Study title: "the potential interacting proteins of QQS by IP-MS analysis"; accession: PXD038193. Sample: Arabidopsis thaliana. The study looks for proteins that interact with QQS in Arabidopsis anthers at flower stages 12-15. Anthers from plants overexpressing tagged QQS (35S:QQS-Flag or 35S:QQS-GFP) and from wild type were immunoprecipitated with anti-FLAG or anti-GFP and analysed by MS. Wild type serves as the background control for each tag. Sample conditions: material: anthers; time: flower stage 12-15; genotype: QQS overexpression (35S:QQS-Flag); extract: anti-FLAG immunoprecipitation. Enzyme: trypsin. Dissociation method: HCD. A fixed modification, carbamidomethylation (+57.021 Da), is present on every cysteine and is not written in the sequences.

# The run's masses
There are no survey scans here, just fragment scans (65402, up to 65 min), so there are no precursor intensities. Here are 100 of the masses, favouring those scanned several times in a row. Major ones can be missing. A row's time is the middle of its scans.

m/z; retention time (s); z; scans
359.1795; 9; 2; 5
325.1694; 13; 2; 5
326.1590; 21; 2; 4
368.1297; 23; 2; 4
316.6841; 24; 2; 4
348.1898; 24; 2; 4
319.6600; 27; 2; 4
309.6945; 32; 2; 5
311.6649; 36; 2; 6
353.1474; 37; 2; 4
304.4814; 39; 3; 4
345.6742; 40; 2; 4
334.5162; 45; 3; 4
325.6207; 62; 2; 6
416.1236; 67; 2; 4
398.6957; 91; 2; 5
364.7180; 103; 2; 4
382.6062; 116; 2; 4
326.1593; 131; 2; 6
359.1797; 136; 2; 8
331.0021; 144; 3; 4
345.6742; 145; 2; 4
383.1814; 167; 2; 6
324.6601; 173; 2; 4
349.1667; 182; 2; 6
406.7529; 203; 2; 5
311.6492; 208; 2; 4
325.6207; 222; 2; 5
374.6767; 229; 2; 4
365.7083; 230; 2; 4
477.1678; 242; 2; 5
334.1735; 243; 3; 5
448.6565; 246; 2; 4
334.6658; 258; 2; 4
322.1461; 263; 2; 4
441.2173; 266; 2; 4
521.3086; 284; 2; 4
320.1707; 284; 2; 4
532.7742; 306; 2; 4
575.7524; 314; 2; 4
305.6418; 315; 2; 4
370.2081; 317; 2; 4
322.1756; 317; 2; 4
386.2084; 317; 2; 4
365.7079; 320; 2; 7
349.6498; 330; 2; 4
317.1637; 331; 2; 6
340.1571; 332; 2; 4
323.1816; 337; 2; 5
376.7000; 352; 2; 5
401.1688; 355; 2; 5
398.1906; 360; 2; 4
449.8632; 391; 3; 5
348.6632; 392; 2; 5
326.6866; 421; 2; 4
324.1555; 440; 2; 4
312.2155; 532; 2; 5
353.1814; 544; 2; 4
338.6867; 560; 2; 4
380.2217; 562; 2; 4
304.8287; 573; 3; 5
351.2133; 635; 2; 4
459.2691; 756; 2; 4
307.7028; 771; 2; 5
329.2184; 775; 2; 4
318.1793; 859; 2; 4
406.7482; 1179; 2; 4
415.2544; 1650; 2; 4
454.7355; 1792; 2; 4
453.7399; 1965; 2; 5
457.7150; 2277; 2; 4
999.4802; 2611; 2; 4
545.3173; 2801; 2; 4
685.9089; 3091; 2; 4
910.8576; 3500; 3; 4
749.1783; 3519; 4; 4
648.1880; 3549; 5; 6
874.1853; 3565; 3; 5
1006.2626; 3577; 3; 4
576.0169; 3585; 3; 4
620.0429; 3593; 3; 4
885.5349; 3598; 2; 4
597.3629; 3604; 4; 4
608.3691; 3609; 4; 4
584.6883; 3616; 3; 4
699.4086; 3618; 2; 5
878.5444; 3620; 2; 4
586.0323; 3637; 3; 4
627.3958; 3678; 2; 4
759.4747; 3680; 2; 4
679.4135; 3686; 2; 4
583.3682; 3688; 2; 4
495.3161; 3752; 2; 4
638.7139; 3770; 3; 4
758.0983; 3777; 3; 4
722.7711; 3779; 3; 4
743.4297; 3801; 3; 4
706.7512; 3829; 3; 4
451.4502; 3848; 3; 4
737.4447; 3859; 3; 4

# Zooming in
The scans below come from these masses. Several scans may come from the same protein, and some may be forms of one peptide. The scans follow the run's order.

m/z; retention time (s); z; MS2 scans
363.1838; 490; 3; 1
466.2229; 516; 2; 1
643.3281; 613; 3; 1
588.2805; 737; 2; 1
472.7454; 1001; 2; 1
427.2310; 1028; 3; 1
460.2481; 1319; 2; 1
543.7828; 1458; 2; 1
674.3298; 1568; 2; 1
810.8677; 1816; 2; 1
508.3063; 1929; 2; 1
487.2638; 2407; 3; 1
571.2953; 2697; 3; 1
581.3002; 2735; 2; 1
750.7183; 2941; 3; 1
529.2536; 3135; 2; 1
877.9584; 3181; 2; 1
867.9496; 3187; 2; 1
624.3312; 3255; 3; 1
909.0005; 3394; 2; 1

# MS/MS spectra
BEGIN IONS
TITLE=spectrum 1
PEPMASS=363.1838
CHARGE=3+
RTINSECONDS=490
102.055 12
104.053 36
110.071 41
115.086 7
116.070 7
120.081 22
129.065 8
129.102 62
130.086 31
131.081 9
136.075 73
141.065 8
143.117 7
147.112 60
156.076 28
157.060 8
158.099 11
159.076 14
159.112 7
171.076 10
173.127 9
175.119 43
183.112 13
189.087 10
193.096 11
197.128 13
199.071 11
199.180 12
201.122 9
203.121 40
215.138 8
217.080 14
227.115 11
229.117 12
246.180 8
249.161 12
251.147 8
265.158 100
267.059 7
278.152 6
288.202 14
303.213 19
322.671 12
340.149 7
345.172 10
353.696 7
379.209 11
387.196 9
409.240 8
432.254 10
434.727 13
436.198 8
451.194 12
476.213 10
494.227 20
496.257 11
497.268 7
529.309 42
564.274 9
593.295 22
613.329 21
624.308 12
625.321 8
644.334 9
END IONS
Suggested sequence: NSELDPEKR
Assignment confidence: 99%
Alternative assignments: -
Assignments: 265.158 is y4 2+ | 175.119 is y1 | 529.309 is y4 | 303.213 is y2 | 434.727 is y7-H2O 2+ | 102.055 is imm E | 322.671 is y5 2+ | 379.209 is y6 2+ | 432.254 is y3 | 644.334 is y5

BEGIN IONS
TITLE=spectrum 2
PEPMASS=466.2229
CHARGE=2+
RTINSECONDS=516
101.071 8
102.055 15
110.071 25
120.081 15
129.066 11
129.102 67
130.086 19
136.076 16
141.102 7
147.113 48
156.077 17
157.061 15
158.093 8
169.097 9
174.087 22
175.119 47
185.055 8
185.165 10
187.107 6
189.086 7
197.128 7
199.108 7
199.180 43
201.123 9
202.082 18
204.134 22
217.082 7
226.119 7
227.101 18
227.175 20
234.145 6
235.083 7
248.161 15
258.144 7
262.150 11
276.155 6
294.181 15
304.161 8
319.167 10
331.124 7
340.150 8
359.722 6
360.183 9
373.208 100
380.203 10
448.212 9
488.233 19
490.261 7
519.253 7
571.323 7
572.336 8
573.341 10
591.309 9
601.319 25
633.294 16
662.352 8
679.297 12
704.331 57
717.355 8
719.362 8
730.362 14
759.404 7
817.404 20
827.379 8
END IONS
Compared with scan 1, the neutral mass is about 156.10 Da lighter. Moved by the same mass: that scan's y2 to 147.113 (y1 here), y3 to 276.155 (y2 here), y4 to 373.208 (y3 here), y5 to 488.233 (y4 here).
Suggested sequence: NSELDPEK
Assignment confidence: 99%
Alternative assignments: -
Assignments: 373.208 is y3 | 129.102 is y1-H2O | 147.113 is y1 | 601.319 is y5 | 174.087 is a2 | 130.086 is y1-NH3 | 488.233 is y4 | 202.082 is b2 | 102.055 is imm E | 730.362 is y6 | 185.055 is b2-NH3 | 258.144 is y2-H2O | 331.124 is b3 | 276.155 is y2

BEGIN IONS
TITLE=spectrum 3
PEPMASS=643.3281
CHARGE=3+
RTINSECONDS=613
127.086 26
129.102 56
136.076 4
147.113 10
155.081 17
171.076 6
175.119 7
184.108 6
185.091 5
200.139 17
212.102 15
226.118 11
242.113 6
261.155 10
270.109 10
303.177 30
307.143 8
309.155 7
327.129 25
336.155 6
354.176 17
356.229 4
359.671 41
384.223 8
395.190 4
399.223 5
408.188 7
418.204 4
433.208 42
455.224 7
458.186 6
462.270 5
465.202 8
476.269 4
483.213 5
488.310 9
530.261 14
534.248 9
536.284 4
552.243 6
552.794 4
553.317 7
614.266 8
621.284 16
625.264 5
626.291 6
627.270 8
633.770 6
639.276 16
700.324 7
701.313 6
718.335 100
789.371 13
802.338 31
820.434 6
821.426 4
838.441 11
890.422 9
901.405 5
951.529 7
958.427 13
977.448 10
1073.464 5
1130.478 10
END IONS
Suggested sequence: AKPQQPSTLSTAPSGSENK
Assignment confidence: 99%
Alternative assignments: -
Assignments: 718.335 is y7 | 129.102 is y1-H2O | 359.671 is y7 2+ | 354.176 is internal PQQ | 200.139 is b2 | 621.284 is y6 | 789.371 is y8 | 838.441 is b8 | 977.448 is y10 | 261.155 is y2 | 147.113 is y1 | 534.248 is y5 | 890.422 is y9 | 700.324 is y7-H2O | 951.529 is b9 | 701.313 is y7-NH3 | 458.186 is internal PSGSE | 242.113 is internal PSG | 820.434 is b8-H2O | 399.223 is internal PSTL | 395.190 is y8 2+ | 536.284 is b5-NH3 | 476.269 is b9 2+
Probable co-eluting peptide: GPGDGVYSGSTCK, charge 2, m/z 642.78; its peaks: 155.081 is b2 | 212.102 is b3 | 307.143 is y2 | 327.129 is b4 | 408.188 is y3 | 552.243 is y5 | 639.276 is y6 | 802.338 is y7 | 901.405 is y8 | 958.427 is y9 | 1130.478 is y11

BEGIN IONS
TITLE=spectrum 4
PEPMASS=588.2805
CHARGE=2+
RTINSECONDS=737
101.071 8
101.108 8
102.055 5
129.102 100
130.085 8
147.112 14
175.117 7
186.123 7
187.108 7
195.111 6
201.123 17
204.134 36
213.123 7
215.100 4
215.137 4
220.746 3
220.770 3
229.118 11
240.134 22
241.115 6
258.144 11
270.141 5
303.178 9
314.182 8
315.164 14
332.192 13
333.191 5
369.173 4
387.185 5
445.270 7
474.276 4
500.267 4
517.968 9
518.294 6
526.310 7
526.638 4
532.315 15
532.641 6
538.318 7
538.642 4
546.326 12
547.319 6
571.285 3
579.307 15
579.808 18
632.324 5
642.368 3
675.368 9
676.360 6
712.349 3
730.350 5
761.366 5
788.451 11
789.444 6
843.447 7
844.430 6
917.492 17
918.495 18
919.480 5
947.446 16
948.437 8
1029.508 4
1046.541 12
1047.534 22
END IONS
Suggested sequence: VEGEETLDGAR
Assignment confidence: 90%
Alternative assignments: -
Assignments: 201.123 is a2 | 947.446 is y9 | 229.118 is b2 | 258.144 is a3 | 303.178 is y3 | 175.117 is y1 | 102.055 is imm E | 761.366 is y7 | 632.324 is y6
Probable co-eluting peptide: KEELETLQGK, charge 2, m/z 587.82; its peaks: 147.112 is y1 | 204.134 is y2 | 332.192 is y3 | 387.185 is b3 | 500.267 is b4 | 546.326 is y5 | 675.368 is y6 | 788.451 is y7 | 843.447 is b7 | 917.492 is y8

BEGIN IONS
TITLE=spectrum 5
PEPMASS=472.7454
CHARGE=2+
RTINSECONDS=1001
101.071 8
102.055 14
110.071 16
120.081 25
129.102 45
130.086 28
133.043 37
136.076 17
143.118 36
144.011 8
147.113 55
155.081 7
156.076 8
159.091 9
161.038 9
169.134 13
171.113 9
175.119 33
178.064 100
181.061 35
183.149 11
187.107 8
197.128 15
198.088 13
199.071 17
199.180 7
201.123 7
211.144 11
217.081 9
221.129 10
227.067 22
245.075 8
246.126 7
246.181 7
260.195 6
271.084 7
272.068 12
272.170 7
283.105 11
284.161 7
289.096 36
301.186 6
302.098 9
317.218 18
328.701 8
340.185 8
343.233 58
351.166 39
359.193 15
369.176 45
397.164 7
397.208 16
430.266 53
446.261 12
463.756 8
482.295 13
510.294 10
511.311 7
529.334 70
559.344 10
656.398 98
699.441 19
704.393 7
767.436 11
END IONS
Suggested sequence: CQPLEGIK
Assignment confidence: 99%
Alternative assignments: -
Assignments: 656.398 is y6 | 147.113 is y1 | 129.102 is y1-H2O | 133.043 is a1 | 289.096 is b2 | 130.086 is y1-NH3 | 317.218 is y3 | 397.208 is internal PLEG | 102.055 is imm E | 272.068 is b2-NH3 | 446.261 is y4 | 767.436 is y7-NH3 | 510.294 is internal PLEGI | 559.344 is y5 | 328.701 is y6 2+ | 101.071 is imm Q | 340.185 is internal PLE | 271.084 is b2-H2O | 260.195 is y2

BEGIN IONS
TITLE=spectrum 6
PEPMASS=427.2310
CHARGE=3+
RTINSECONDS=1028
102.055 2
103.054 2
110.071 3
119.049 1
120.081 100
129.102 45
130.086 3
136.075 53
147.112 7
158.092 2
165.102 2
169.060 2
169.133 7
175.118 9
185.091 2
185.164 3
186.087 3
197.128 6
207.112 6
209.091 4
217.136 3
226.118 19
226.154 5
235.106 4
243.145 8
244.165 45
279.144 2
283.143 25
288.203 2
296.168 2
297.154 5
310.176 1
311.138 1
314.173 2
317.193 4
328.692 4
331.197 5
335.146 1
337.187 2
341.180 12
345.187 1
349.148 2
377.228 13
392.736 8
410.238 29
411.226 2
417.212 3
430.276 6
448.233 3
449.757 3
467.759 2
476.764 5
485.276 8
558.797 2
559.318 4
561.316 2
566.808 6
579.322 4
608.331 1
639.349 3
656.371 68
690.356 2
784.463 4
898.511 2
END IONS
Suggested sequence: FYANKPELAAR
Assignment confidence: 99%
Alternative assignments: -
Assignments: 120.081 is imm F | 656.371 is y6 | 136.075 is imm Y | 283.143 is a2 | 175.118 is y1 | 485.276 is y9 2+ | 243.145 is internal NK | 392.736 is y7 2+ | 430.276 is y4 | 566.808 is y10 2+ | 207.112 is internal YA-CO | 226.154 is internal KP | 476.764 is y9-NH3 2+ | 235.106 is internal YA | 328.692 is y6 2+ | 784.463 is y7 | 317.193 is y3 | 559.318 is y5 | 449.757 is y8 2+ | 639.349 is y6-NH3 | 186.087 is internal AN | 102.055 is imm E | 898.511 is y8 | 349.148 is internal YAN | 158.092 is y1-NH3 | 311.138 is b2

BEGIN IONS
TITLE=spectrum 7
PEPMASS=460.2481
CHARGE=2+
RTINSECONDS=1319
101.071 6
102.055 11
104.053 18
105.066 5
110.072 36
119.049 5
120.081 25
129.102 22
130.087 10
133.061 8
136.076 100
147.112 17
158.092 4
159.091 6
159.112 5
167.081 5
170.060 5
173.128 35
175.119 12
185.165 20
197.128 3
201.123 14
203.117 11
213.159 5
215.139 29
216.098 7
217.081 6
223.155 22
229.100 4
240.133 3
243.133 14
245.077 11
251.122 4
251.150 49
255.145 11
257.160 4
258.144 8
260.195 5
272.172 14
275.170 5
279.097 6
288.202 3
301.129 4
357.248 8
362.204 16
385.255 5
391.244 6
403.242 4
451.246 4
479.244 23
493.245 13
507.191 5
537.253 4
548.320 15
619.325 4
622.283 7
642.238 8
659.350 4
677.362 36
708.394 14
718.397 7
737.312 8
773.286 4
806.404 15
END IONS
Suggested sequence: LEEYLPR
Assignment confidence: 99%
Alternative assignments: -
Assignments: 136.076 is imm Y | 677.362 is y5 | 215.139 is a2 | 548.320 is y4 | 806.404 is y6 | 243.133 is b2 | 272.172 is y2 | 175.119 is y1 | 102.055 is imm E | 255.145 is y2-NH3 | 385.255 is y3 | 659.350 is y5-H2O | 158.092 is y1-NH3 | 451.246 is p-H2O 2+
Probable co-eluting peptide: HLPMYDEMSQK, charge 3, m/z 460.21; its peaks: 147.112 is y1 | 251.150 is b2 | 275.170 is y2 | 362.204 is y3 | 479.244 is b4 | 493.245 is y4 | 622.283 is y5 | 737.312 is y6

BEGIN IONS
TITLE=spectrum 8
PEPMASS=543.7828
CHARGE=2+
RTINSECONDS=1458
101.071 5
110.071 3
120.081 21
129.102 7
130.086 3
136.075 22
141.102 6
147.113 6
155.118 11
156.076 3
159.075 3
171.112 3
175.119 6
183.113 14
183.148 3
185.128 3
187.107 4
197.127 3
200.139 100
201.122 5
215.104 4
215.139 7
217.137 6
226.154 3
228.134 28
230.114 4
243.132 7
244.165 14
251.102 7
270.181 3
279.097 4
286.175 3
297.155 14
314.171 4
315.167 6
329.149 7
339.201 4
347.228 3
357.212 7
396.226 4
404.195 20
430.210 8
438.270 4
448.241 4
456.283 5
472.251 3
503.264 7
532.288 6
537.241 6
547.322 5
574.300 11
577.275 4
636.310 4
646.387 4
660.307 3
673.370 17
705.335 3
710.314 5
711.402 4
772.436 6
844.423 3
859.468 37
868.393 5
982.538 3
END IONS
Suggested sequence: unknown

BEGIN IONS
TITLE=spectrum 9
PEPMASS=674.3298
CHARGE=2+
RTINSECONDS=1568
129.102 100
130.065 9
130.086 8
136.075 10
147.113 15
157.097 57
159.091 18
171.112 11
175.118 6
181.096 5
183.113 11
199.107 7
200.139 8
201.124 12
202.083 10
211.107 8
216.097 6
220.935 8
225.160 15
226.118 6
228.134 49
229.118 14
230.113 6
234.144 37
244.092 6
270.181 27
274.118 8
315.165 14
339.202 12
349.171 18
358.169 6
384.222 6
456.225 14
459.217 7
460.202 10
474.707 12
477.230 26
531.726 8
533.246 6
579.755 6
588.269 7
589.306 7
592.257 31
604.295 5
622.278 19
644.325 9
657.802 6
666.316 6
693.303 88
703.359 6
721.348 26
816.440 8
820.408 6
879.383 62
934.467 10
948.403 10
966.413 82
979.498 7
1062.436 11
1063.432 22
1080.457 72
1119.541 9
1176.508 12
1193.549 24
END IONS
Suggested sequence: VENANVVGMMQR
Assignment confidence: 90%
Alternative assignments: -
Assignments: 721.348 is y6 | 622.278 is y5 | 315.165 is a3 | 229.118 is b2 | 201.124 is a2 | 934.467 is y8 | 1119.541 is y10 | 211.107 is b2-H2O | 459.217 is y8-NH3 2+ | 820.408 is y7 | 175.118 is y1

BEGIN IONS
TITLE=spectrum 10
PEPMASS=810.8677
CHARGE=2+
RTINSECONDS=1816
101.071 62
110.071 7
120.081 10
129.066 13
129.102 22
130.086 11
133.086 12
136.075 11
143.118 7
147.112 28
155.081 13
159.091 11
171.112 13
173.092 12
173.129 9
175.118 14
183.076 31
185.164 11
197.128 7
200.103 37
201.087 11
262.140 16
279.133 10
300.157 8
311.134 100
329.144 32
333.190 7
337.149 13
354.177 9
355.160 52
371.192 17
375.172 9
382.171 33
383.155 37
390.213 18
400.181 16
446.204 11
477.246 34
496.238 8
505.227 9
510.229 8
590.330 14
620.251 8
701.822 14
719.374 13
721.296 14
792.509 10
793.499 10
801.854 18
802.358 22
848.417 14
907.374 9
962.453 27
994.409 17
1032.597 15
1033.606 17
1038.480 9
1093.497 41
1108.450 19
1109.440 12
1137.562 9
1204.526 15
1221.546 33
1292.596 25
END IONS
Suggested sequence: EAQAQMNEELSGWK
Assignment confidence: 99%
Alternative assignments: -
Assignments: 311.134 is b3-H2O | 101.071 is imm Q | 1093.497 is y9 | 200.103 is internal AQ | 383.155 is b4-NH3 | 477.246 is y4 | 382.171 is b4-H2O | 1221.546 is y10 | 329.144 is b3 | 183.076 is b2-H2O | 147.112 is y1 | 962.453 is y8 | 1292.596 is y11 | 802.358 is p-NH3 2+ | 129.102 is y1-H2O | 390.213 is y3 | 801.854 is p-H2O 2+ | 400.181 is b4 | 1204.526 is y10-NH3 | 590.330 is y5 | 701.822 is y12-H2O 2+ | 848.417 is y7 | 719.374 is y6 | 173.092 is a2 | 159.091 is imm W | 130.086 is y1-NH3 | 201.087 is b2 | 510.229 is b5-H2O | 333.190 is y2

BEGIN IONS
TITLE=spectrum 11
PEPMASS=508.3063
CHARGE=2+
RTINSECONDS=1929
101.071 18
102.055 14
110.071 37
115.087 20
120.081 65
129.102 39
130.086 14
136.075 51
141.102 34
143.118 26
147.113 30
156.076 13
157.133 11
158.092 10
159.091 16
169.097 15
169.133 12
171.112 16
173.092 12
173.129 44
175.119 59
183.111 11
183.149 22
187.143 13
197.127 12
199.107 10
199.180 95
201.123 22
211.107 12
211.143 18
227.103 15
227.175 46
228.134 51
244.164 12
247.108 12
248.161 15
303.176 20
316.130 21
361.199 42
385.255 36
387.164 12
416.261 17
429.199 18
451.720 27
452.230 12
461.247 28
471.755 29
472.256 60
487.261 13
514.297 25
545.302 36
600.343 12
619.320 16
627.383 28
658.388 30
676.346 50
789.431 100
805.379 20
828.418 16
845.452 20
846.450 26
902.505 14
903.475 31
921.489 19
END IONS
Suggested sequence: ILLGEELTK
Assignment confidence: 99%
Alternative assignments: -
Assignments: 789.431 is y7 | 199.180 is a2 | 676.346 is y6 | 227.175 is b2 | 129.102 is y1-H2O | 147.113 is y1 | 429.199 is internal LGEE | 619.320 is y5 | 248.161 is y2 | 130.086 is y1-NH3 | 102.055 is imm E | 902.505 is y8

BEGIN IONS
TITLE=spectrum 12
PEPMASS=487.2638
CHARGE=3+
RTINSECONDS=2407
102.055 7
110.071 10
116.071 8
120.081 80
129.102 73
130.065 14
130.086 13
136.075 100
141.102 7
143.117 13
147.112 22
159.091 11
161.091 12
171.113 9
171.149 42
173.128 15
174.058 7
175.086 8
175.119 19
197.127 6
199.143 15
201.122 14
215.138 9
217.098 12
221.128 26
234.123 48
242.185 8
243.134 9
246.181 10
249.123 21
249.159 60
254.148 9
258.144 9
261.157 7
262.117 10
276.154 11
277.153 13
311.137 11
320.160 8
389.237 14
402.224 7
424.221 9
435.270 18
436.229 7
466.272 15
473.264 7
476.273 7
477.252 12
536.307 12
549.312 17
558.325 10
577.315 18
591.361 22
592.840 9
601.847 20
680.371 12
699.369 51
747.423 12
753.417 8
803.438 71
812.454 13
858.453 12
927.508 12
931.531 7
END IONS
Suggested sequence: TSLEYLHELNIK
Assignment confidence: 60%
Alternative assignments: -
Assignments: 136.075 is imm Y | 129.102 is y1-H2O | 147.112 is y1 | 130.086 is y1-NH3 | 161.091 is a2 | 110.071 is imm H | 242.185 is y2-H2O | 753.417 is y6 | 102.055 is imm E

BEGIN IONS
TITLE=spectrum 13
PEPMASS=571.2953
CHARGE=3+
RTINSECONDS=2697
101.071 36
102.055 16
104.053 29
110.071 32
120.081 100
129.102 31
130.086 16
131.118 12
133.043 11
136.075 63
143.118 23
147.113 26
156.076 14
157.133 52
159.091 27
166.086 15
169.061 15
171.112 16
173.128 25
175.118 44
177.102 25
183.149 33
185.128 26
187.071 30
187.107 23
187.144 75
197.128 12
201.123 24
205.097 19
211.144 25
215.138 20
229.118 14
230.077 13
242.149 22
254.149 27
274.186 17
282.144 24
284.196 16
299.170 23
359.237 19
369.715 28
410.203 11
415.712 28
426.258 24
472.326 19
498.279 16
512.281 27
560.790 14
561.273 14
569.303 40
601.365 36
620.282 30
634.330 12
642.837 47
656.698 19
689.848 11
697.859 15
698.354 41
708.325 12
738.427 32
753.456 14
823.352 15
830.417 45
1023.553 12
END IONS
Suggested sequence: EGLQFNGDLHEIALR
Assignment confidence: 99%
Alternative assignments: -
Assignments: 120.081 is imm F | 642.837 is y11 2+ | 175.118 is y1 | 698.354 is y12-NH3 2+ | 569.303 is y10 2+ | 601.365 is y5 | 101.071 is imm Q | 738.427 is y6 | 110.071 is imm H | 187.071 is b2 | 369.715 is y6 2+ | 512.281 is y9 2+ | 426.258 is y7 2+ | 282.144 is b3-H2O | 299.170 is internal GLQ | 359.237 is y3 | 472.326 is y4 | 102.055 is a1 | 169.061 is b2-H2O | 697.859 is y12-H2O 2+ | 560.790 is y10-NH3 2+ | 1023.553 is y9 | 410.203 is b4-H2O

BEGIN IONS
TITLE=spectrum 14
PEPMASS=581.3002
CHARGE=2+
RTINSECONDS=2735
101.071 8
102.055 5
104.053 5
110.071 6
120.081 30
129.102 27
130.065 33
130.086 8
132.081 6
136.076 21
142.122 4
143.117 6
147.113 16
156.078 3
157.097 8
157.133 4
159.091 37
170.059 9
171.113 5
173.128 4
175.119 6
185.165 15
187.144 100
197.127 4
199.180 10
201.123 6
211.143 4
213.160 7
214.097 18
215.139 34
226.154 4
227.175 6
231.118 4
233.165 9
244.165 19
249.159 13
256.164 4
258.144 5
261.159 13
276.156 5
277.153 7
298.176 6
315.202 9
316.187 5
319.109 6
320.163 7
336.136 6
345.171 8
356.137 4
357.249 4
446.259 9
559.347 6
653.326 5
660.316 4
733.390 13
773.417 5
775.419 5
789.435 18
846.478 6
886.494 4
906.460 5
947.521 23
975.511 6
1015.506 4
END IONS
Suggested sequence: WWTELGLEK
Assignment confidence: 99%
Alternative assignments: -
Assignments: 159.091 is imm W | 129.102 is y1-H2O | 789.435 is y7 | 147.113 is y1 | 446.259 is y4 | 130.086 is y1-NH3 | 345.171 is a2 | 559.347 is y5 | 975.511 is y8 | 258.144 is y2-H2O | 102.055 is imm E | 276.156 is y2 | 1015.506 is b8
Probable co-eluting peptide: TITLSSLMAPK, charge 2, m/z 581.33; its peaks: 215.139 is b2 | 244.165 is y2 | 315.202 is y3 | 316.187 is b3 | 733.390 is y7 | 846.478 is y8 | 947.521 is y9

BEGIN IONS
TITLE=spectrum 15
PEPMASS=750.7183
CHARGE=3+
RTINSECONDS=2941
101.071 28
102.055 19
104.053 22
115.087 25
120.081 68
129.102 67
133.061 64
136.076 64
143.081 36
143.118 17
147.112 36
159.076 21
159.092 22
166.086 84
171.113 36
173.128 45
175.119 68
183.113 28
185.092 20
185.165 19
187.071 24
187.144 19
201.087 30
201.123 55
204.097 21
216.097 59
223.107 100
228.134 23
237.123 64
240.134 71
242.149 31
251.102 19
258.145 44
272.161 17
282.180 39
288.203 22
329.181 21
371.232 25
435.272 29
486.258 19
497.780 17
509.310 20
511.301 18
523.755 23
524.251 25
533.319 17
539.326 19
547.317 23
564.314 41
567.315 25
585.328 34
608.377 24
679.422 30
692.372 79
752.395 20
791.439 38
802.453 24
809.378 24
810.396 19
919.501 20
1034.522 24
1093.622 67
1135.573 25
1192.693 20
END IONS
Suggested sequence: VTVAEASGLTGETDQVQEFIR
Assignment confidence: 90%
Alternative assignments: -
Assignments: 692.372 is y5 | 240.134 is internal SGL-H2O | 120.081 is imm F | 175.119 is y1 | 216.097 is internal ASG | 201.123 is b2 | 173.128 is a2 | 258.145 is internal SGL | 564.314 is y4 | 282.180 is b3-H2O | 791.439 is y6 | 435.272 is y3 | 183.113 is b2-H2O | 101.071 is imm Q | 1135.573 is y9 | 371.232 is b4 | 1034.522 is y8 | 288.203 is y2 | 329.181 is internal ASGL | 919.501 is y7 | 102.055 is imm E | 272.161 is internal TVA

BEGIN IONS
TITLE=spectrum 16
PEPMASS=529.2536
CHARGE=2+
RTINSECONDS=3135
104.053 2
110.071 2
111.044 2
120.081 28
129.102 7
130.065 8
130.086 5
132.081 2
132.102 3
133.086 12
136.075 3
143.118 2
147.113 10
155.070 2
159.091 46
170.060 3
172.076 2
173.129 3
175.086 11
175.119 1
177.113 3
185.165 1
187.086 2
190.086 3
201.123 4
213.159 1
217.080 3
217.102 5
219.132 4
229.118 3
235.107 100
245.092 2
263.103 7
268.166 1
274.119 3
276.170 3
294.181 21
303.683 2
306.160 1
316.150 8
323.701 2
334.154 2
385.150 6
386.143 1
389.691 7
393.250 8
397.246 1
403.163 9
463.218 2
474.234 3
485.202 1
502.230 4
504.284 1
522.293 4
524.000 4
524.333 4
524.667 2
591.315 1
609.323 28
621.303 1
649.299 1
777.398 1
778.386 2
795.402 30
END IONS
Suggested sequence: DFWSEVFK
Assignment confidence: 99%
Alternative assignments: -
Assignments: 235.107 is a2 | 159.091 is imm W | 795.402 is y6 | 120.081 is imm F | 609.323 is y5 | 294.181 is y2 | 147.113 is y1 | 403.163 is internal WSE | 393.250 is y3 | 316.150 is internal SEV | 129.102 is y1-H2O | 263.103 is b2 | 389.691 is y6-NH3 2+ | 385.150 is internal WSE-H2O | 130.086 is y1-NH3 | 502.230 is internal WSEV | 201.123 is internal EV-CO | 522.293 is y4 | 274.119 is internal WS | 217.080 is internal SE | 276.170 is y2-H2O | 229.118 is internal EV | 463.218 is internal SEVF | 245.092 is b2-H2O | 334.154 is internal FW | 504.284 is y4-H2O | 306.160 is internal FW-CO | 777.398 is y6-H2O | 591.315 is y5-H2O

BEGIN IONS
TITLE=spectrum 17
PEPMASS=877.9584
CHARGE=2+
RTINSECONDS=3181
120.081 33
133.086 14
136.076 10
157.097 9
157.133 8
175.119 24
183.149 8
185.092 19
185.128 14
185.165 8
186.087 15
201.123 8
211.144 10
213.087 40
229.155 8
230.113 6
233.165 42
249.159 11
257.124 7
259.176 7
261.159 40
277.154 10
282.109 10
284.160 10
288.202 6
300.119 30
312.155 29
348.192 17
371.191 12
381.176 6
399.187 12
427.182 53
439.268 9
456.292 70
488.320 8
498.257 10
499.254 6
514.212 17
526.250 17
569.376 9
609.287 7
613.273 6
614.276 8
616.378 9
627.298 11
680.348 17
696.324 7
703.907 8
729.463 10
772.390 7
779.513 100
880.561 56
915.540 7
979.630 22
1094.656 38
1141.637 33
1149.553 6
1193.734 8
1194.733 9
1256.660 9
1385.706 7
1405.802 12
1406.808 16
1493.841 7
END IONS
Suggested sequence: IAGQEDPEWLQSLLR
Assignment confidence: 90%
Alternative assignments: -
Assignments: 1141.637 is y9 | 175.119 is y1 | 185.128 is b2 | 729.463 is y6 | 616.378 is y5 | 1256.660 is y10 | 157.133 is a2 | 614.276 is b6 | 488.320 is y4 | 1385.706 is y11 | 915.540 is y7 | 288.202 is y2 | 499.254 is b5
Probable co-eluting peptide: FLSPDVDVTPIIPALR, charge 2, m/z 877.00; its peaks: 261.159 is b2 | 348.192 is b3 | 456.292 is y4 | 569.376 is y5 | 779.513 is y7 | 880.561 is y8 | 979.630 is y9 | 1094.656 is y10 | 1405.802 is y13

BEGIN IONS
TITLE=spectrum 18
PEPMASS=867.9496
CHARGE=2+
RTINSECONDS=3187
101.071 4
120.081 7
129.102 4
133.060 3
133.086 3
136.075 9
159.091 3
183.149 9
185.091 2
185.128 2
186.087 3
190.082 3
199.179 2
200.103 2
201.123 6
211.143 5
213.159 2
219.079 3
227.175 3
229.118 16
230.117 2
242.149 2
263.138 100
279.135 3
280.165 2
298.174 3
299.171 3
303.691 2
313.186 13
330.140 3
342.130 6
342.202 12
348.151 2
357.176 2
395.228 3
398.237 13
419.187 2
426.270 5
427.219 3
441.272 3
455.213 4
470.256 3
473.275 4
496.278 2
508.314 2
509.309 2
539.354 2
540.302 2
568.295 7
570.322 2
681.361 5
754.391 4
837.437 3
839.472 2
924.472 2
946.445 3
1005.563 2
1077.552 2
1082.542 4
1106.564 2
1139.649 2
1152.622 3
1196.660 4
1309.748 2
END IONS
Suggested sequence: VELVEGSSYLGQPLPF
Assignment confidence: 85%
Alternative assignments: -
Assignments: 263.138 is y2 | 229.118 is b2 | 342.202 is b3 | 183.149 is internal PL-CO | 136.075 is imm Y | 120.081 is imm F | 201.123 is a2 | 211.143 is internal PL | 473.275 is y4 | 101.071 is imm Q | 186.087 is internal GQ | 299.171 is internal LGQ | 441.272 is b4 | 946.445 is b9-H2O | 1077.552 is b10 | 213.159 is internal LV

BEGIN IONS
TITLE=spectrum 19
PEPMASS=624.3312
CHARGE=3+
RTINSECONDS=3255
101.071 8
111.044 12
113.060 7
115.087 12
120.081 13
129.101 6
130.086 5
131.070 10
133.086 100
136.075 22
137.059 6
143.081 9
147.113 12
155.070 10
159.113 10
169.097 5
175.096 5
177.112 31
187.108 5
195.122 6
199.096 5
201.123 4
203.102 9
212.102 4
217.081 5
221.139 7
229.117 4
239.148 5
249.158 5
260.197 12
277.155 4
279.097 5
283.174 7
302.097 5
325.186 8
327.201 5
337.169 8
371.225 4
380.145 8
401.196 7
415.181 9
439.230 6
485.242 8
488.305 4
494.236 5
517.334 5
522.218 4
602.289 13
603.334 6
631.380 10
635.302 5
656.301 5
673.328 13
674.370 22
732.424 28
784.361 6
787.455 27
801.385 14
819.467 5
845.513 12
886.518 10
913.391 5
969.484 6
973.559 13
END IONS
Suggested sequence: AASEYLYDILTNASVIK
Assignment confidence: 99%
Alternative assignments: -
Assignments: 732.424 is y7 | 136.075 is imm Y | 260.197 is y2 | 845.513 is y8 | 147.113 is y1 | 115.087 is a2 | 631.380 is y6 | 143.081 is b2 | 380.145 is internal SEY | 129.101 is y1-H2O | 130.086 is y1-NH3 | 517.334 is y5 | 635.302 is b6 | 913.391 is b8 | 212.102 is b3-H2O | 522.218 is b5
Probable co-eluting peptide: NPLNYAQVSVLADDILK, charge 3, m/z 625.01; its peaks: 325.186 is b3 | 439.230 is b4 | 488.305 is y4 | 602.289 is b5 | 603.334 is y5 | 673.328 is b6 | 674.370 is y6 | 787.455 is y7 | 801.385 is b7 | 886.518 is y8 | 973.559 is y9

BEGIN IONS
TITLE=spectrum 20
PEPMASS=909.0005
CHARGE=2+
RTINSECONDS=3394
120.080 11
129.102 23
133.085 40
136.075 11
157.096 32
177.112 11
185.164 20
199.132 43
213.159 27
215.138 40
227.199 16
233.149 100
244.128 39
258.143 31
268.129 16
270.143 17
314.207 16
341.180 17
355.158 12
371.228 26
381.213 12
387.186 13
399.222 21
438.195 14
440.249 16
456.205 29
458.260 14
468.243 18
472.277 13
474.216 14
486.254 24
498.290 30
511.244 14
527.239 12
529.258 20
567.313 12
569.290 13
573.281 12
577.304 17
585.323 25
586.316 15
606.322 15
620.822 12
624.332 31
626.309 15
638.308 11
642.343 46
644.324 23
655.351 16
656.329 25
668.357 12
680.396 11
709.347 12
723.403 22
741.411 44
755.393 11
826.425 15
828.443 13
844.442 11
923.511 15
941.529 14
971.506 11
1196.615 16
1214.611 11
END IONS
Suggested sequence: GVSPSTIVSIADSISAVLT
Assignment confidence: 99%
Alternative assignments: -
Assignments: 233.149 is y2 | 642.343 is b7 | 741.411 is b8 | 215.138 is y2-H2O | 244.128 is b3 | 157.096 is b2 | 624.332 is b7-H2O | 258.143 is internal SAV | 498.290 is internal PSTIV | 371.228 is internal VSIA | 585.323 is internal PSTIVS | 129.102 is a2 | 723.403 is b8-H2O | 399.222 is internal PSTI | 529.258 is b6 | 341.180 is b4 | 314.207 is y3-H2O | 1196.615 is b13-H2O | 923.511 is b10-H2O | 941.529 is b10 | 511.244 is b6-H2O | 387.186 is internal SIAD | 828.443 is b9 | 472.277 is y5-H2O | 1214.611 is b13

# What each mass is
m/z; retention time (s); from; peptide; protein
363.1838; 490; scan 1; NSELDPEKR; LHCB4.3
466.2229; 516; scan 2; NSELDPEK; LHCB4.3
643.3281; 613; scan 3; AKPQQPSTLSTAPSGSENK; hypothetical protein (A0A7G2E8T0)
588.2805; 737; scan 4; VEGEETLDGAR; TPS14
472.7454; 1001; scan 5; CQPLEGIK; TMN12
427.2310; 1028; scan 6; FYANKPELAAR; TRAPPC6
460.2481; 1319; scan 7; LEEYLPR; MSF3.15
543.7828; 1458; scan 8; unknown; -
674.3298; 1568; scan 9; VENANVVGMMQR; CHI3
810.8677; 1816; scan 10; EAQAQMNEELSGWK; TMN12 (or a close relative)
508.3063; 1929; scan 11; ILLGEELTK; TPS14
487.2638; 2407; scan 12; TSLEYLHELNIK (uncertain); TPS14, if the peptide is right
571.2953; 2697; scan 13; EGLQFNGDLHEIALR; TPS14
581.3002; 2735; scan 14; WWTELGLEK; TPS14
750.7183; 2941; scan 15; VTVAEASGLTGETDQVQEFIR; MSF3.15
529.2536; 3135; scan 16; DFWSEVFK; TRAPPC6
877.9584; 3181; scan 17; IAGQEDPEWLQSLLR; TPS14
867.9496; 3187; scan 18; VELVEGSSYLGQPLPF; LHCB4.3
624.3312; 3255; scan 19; AASEYLYDILTNASVIK; MSF3.15
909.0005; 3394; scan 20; GVSPSTIVSIADSISAVLT; CHI3

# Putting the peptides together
- Scans 1, 2 and 18: 3 peptides of Chlorophyll a-b binding protein CP29.3, chloroplastic (LHCB4.3, Q9S7W1). These scans cover residues 172-187 and 208-216 of its 276 residues.
- Scans 4, 11, 13, 14 and 17: 5 peptides of S-(+)-linalool synthase, chloroplastic (TPS14, Q84UV0). These scans cover residues 123-137, 185-195, 243-257, 280-288 and 443-451 of its 569 residues. Scan 12 may belong here too.
- Scans 5 and 10: 2 peptides of Transmembrane 9 superfamily member 12 (TMN12, F4JRE0). These scans cover residues 61-68 and 324-337 of its 652 residues. 1 of the peptides could also come from a close relative.
- Scans 6 and 16: 2 peptides of Transport protein particle (TRAPP) component (TRAPPC6, Q9CAW4). These scans cover residues 25-35 and 72-79 of its 173 residues.
- Scans 7, 15 and 19: 3 peptides of Signal recognition particle receptor subunit beta (MSF3.15, A0A1P8AY88). These scans cover residues 136-142, 161-177 and 245-265 of its 270 residues.
- Scans 9 and 20: 2 peptides of Probable chalcone--flavanone isomerase 3 (CHI3, Q8VZW3). These scans cover residues 172-183 and 191-209 of its 209 residues.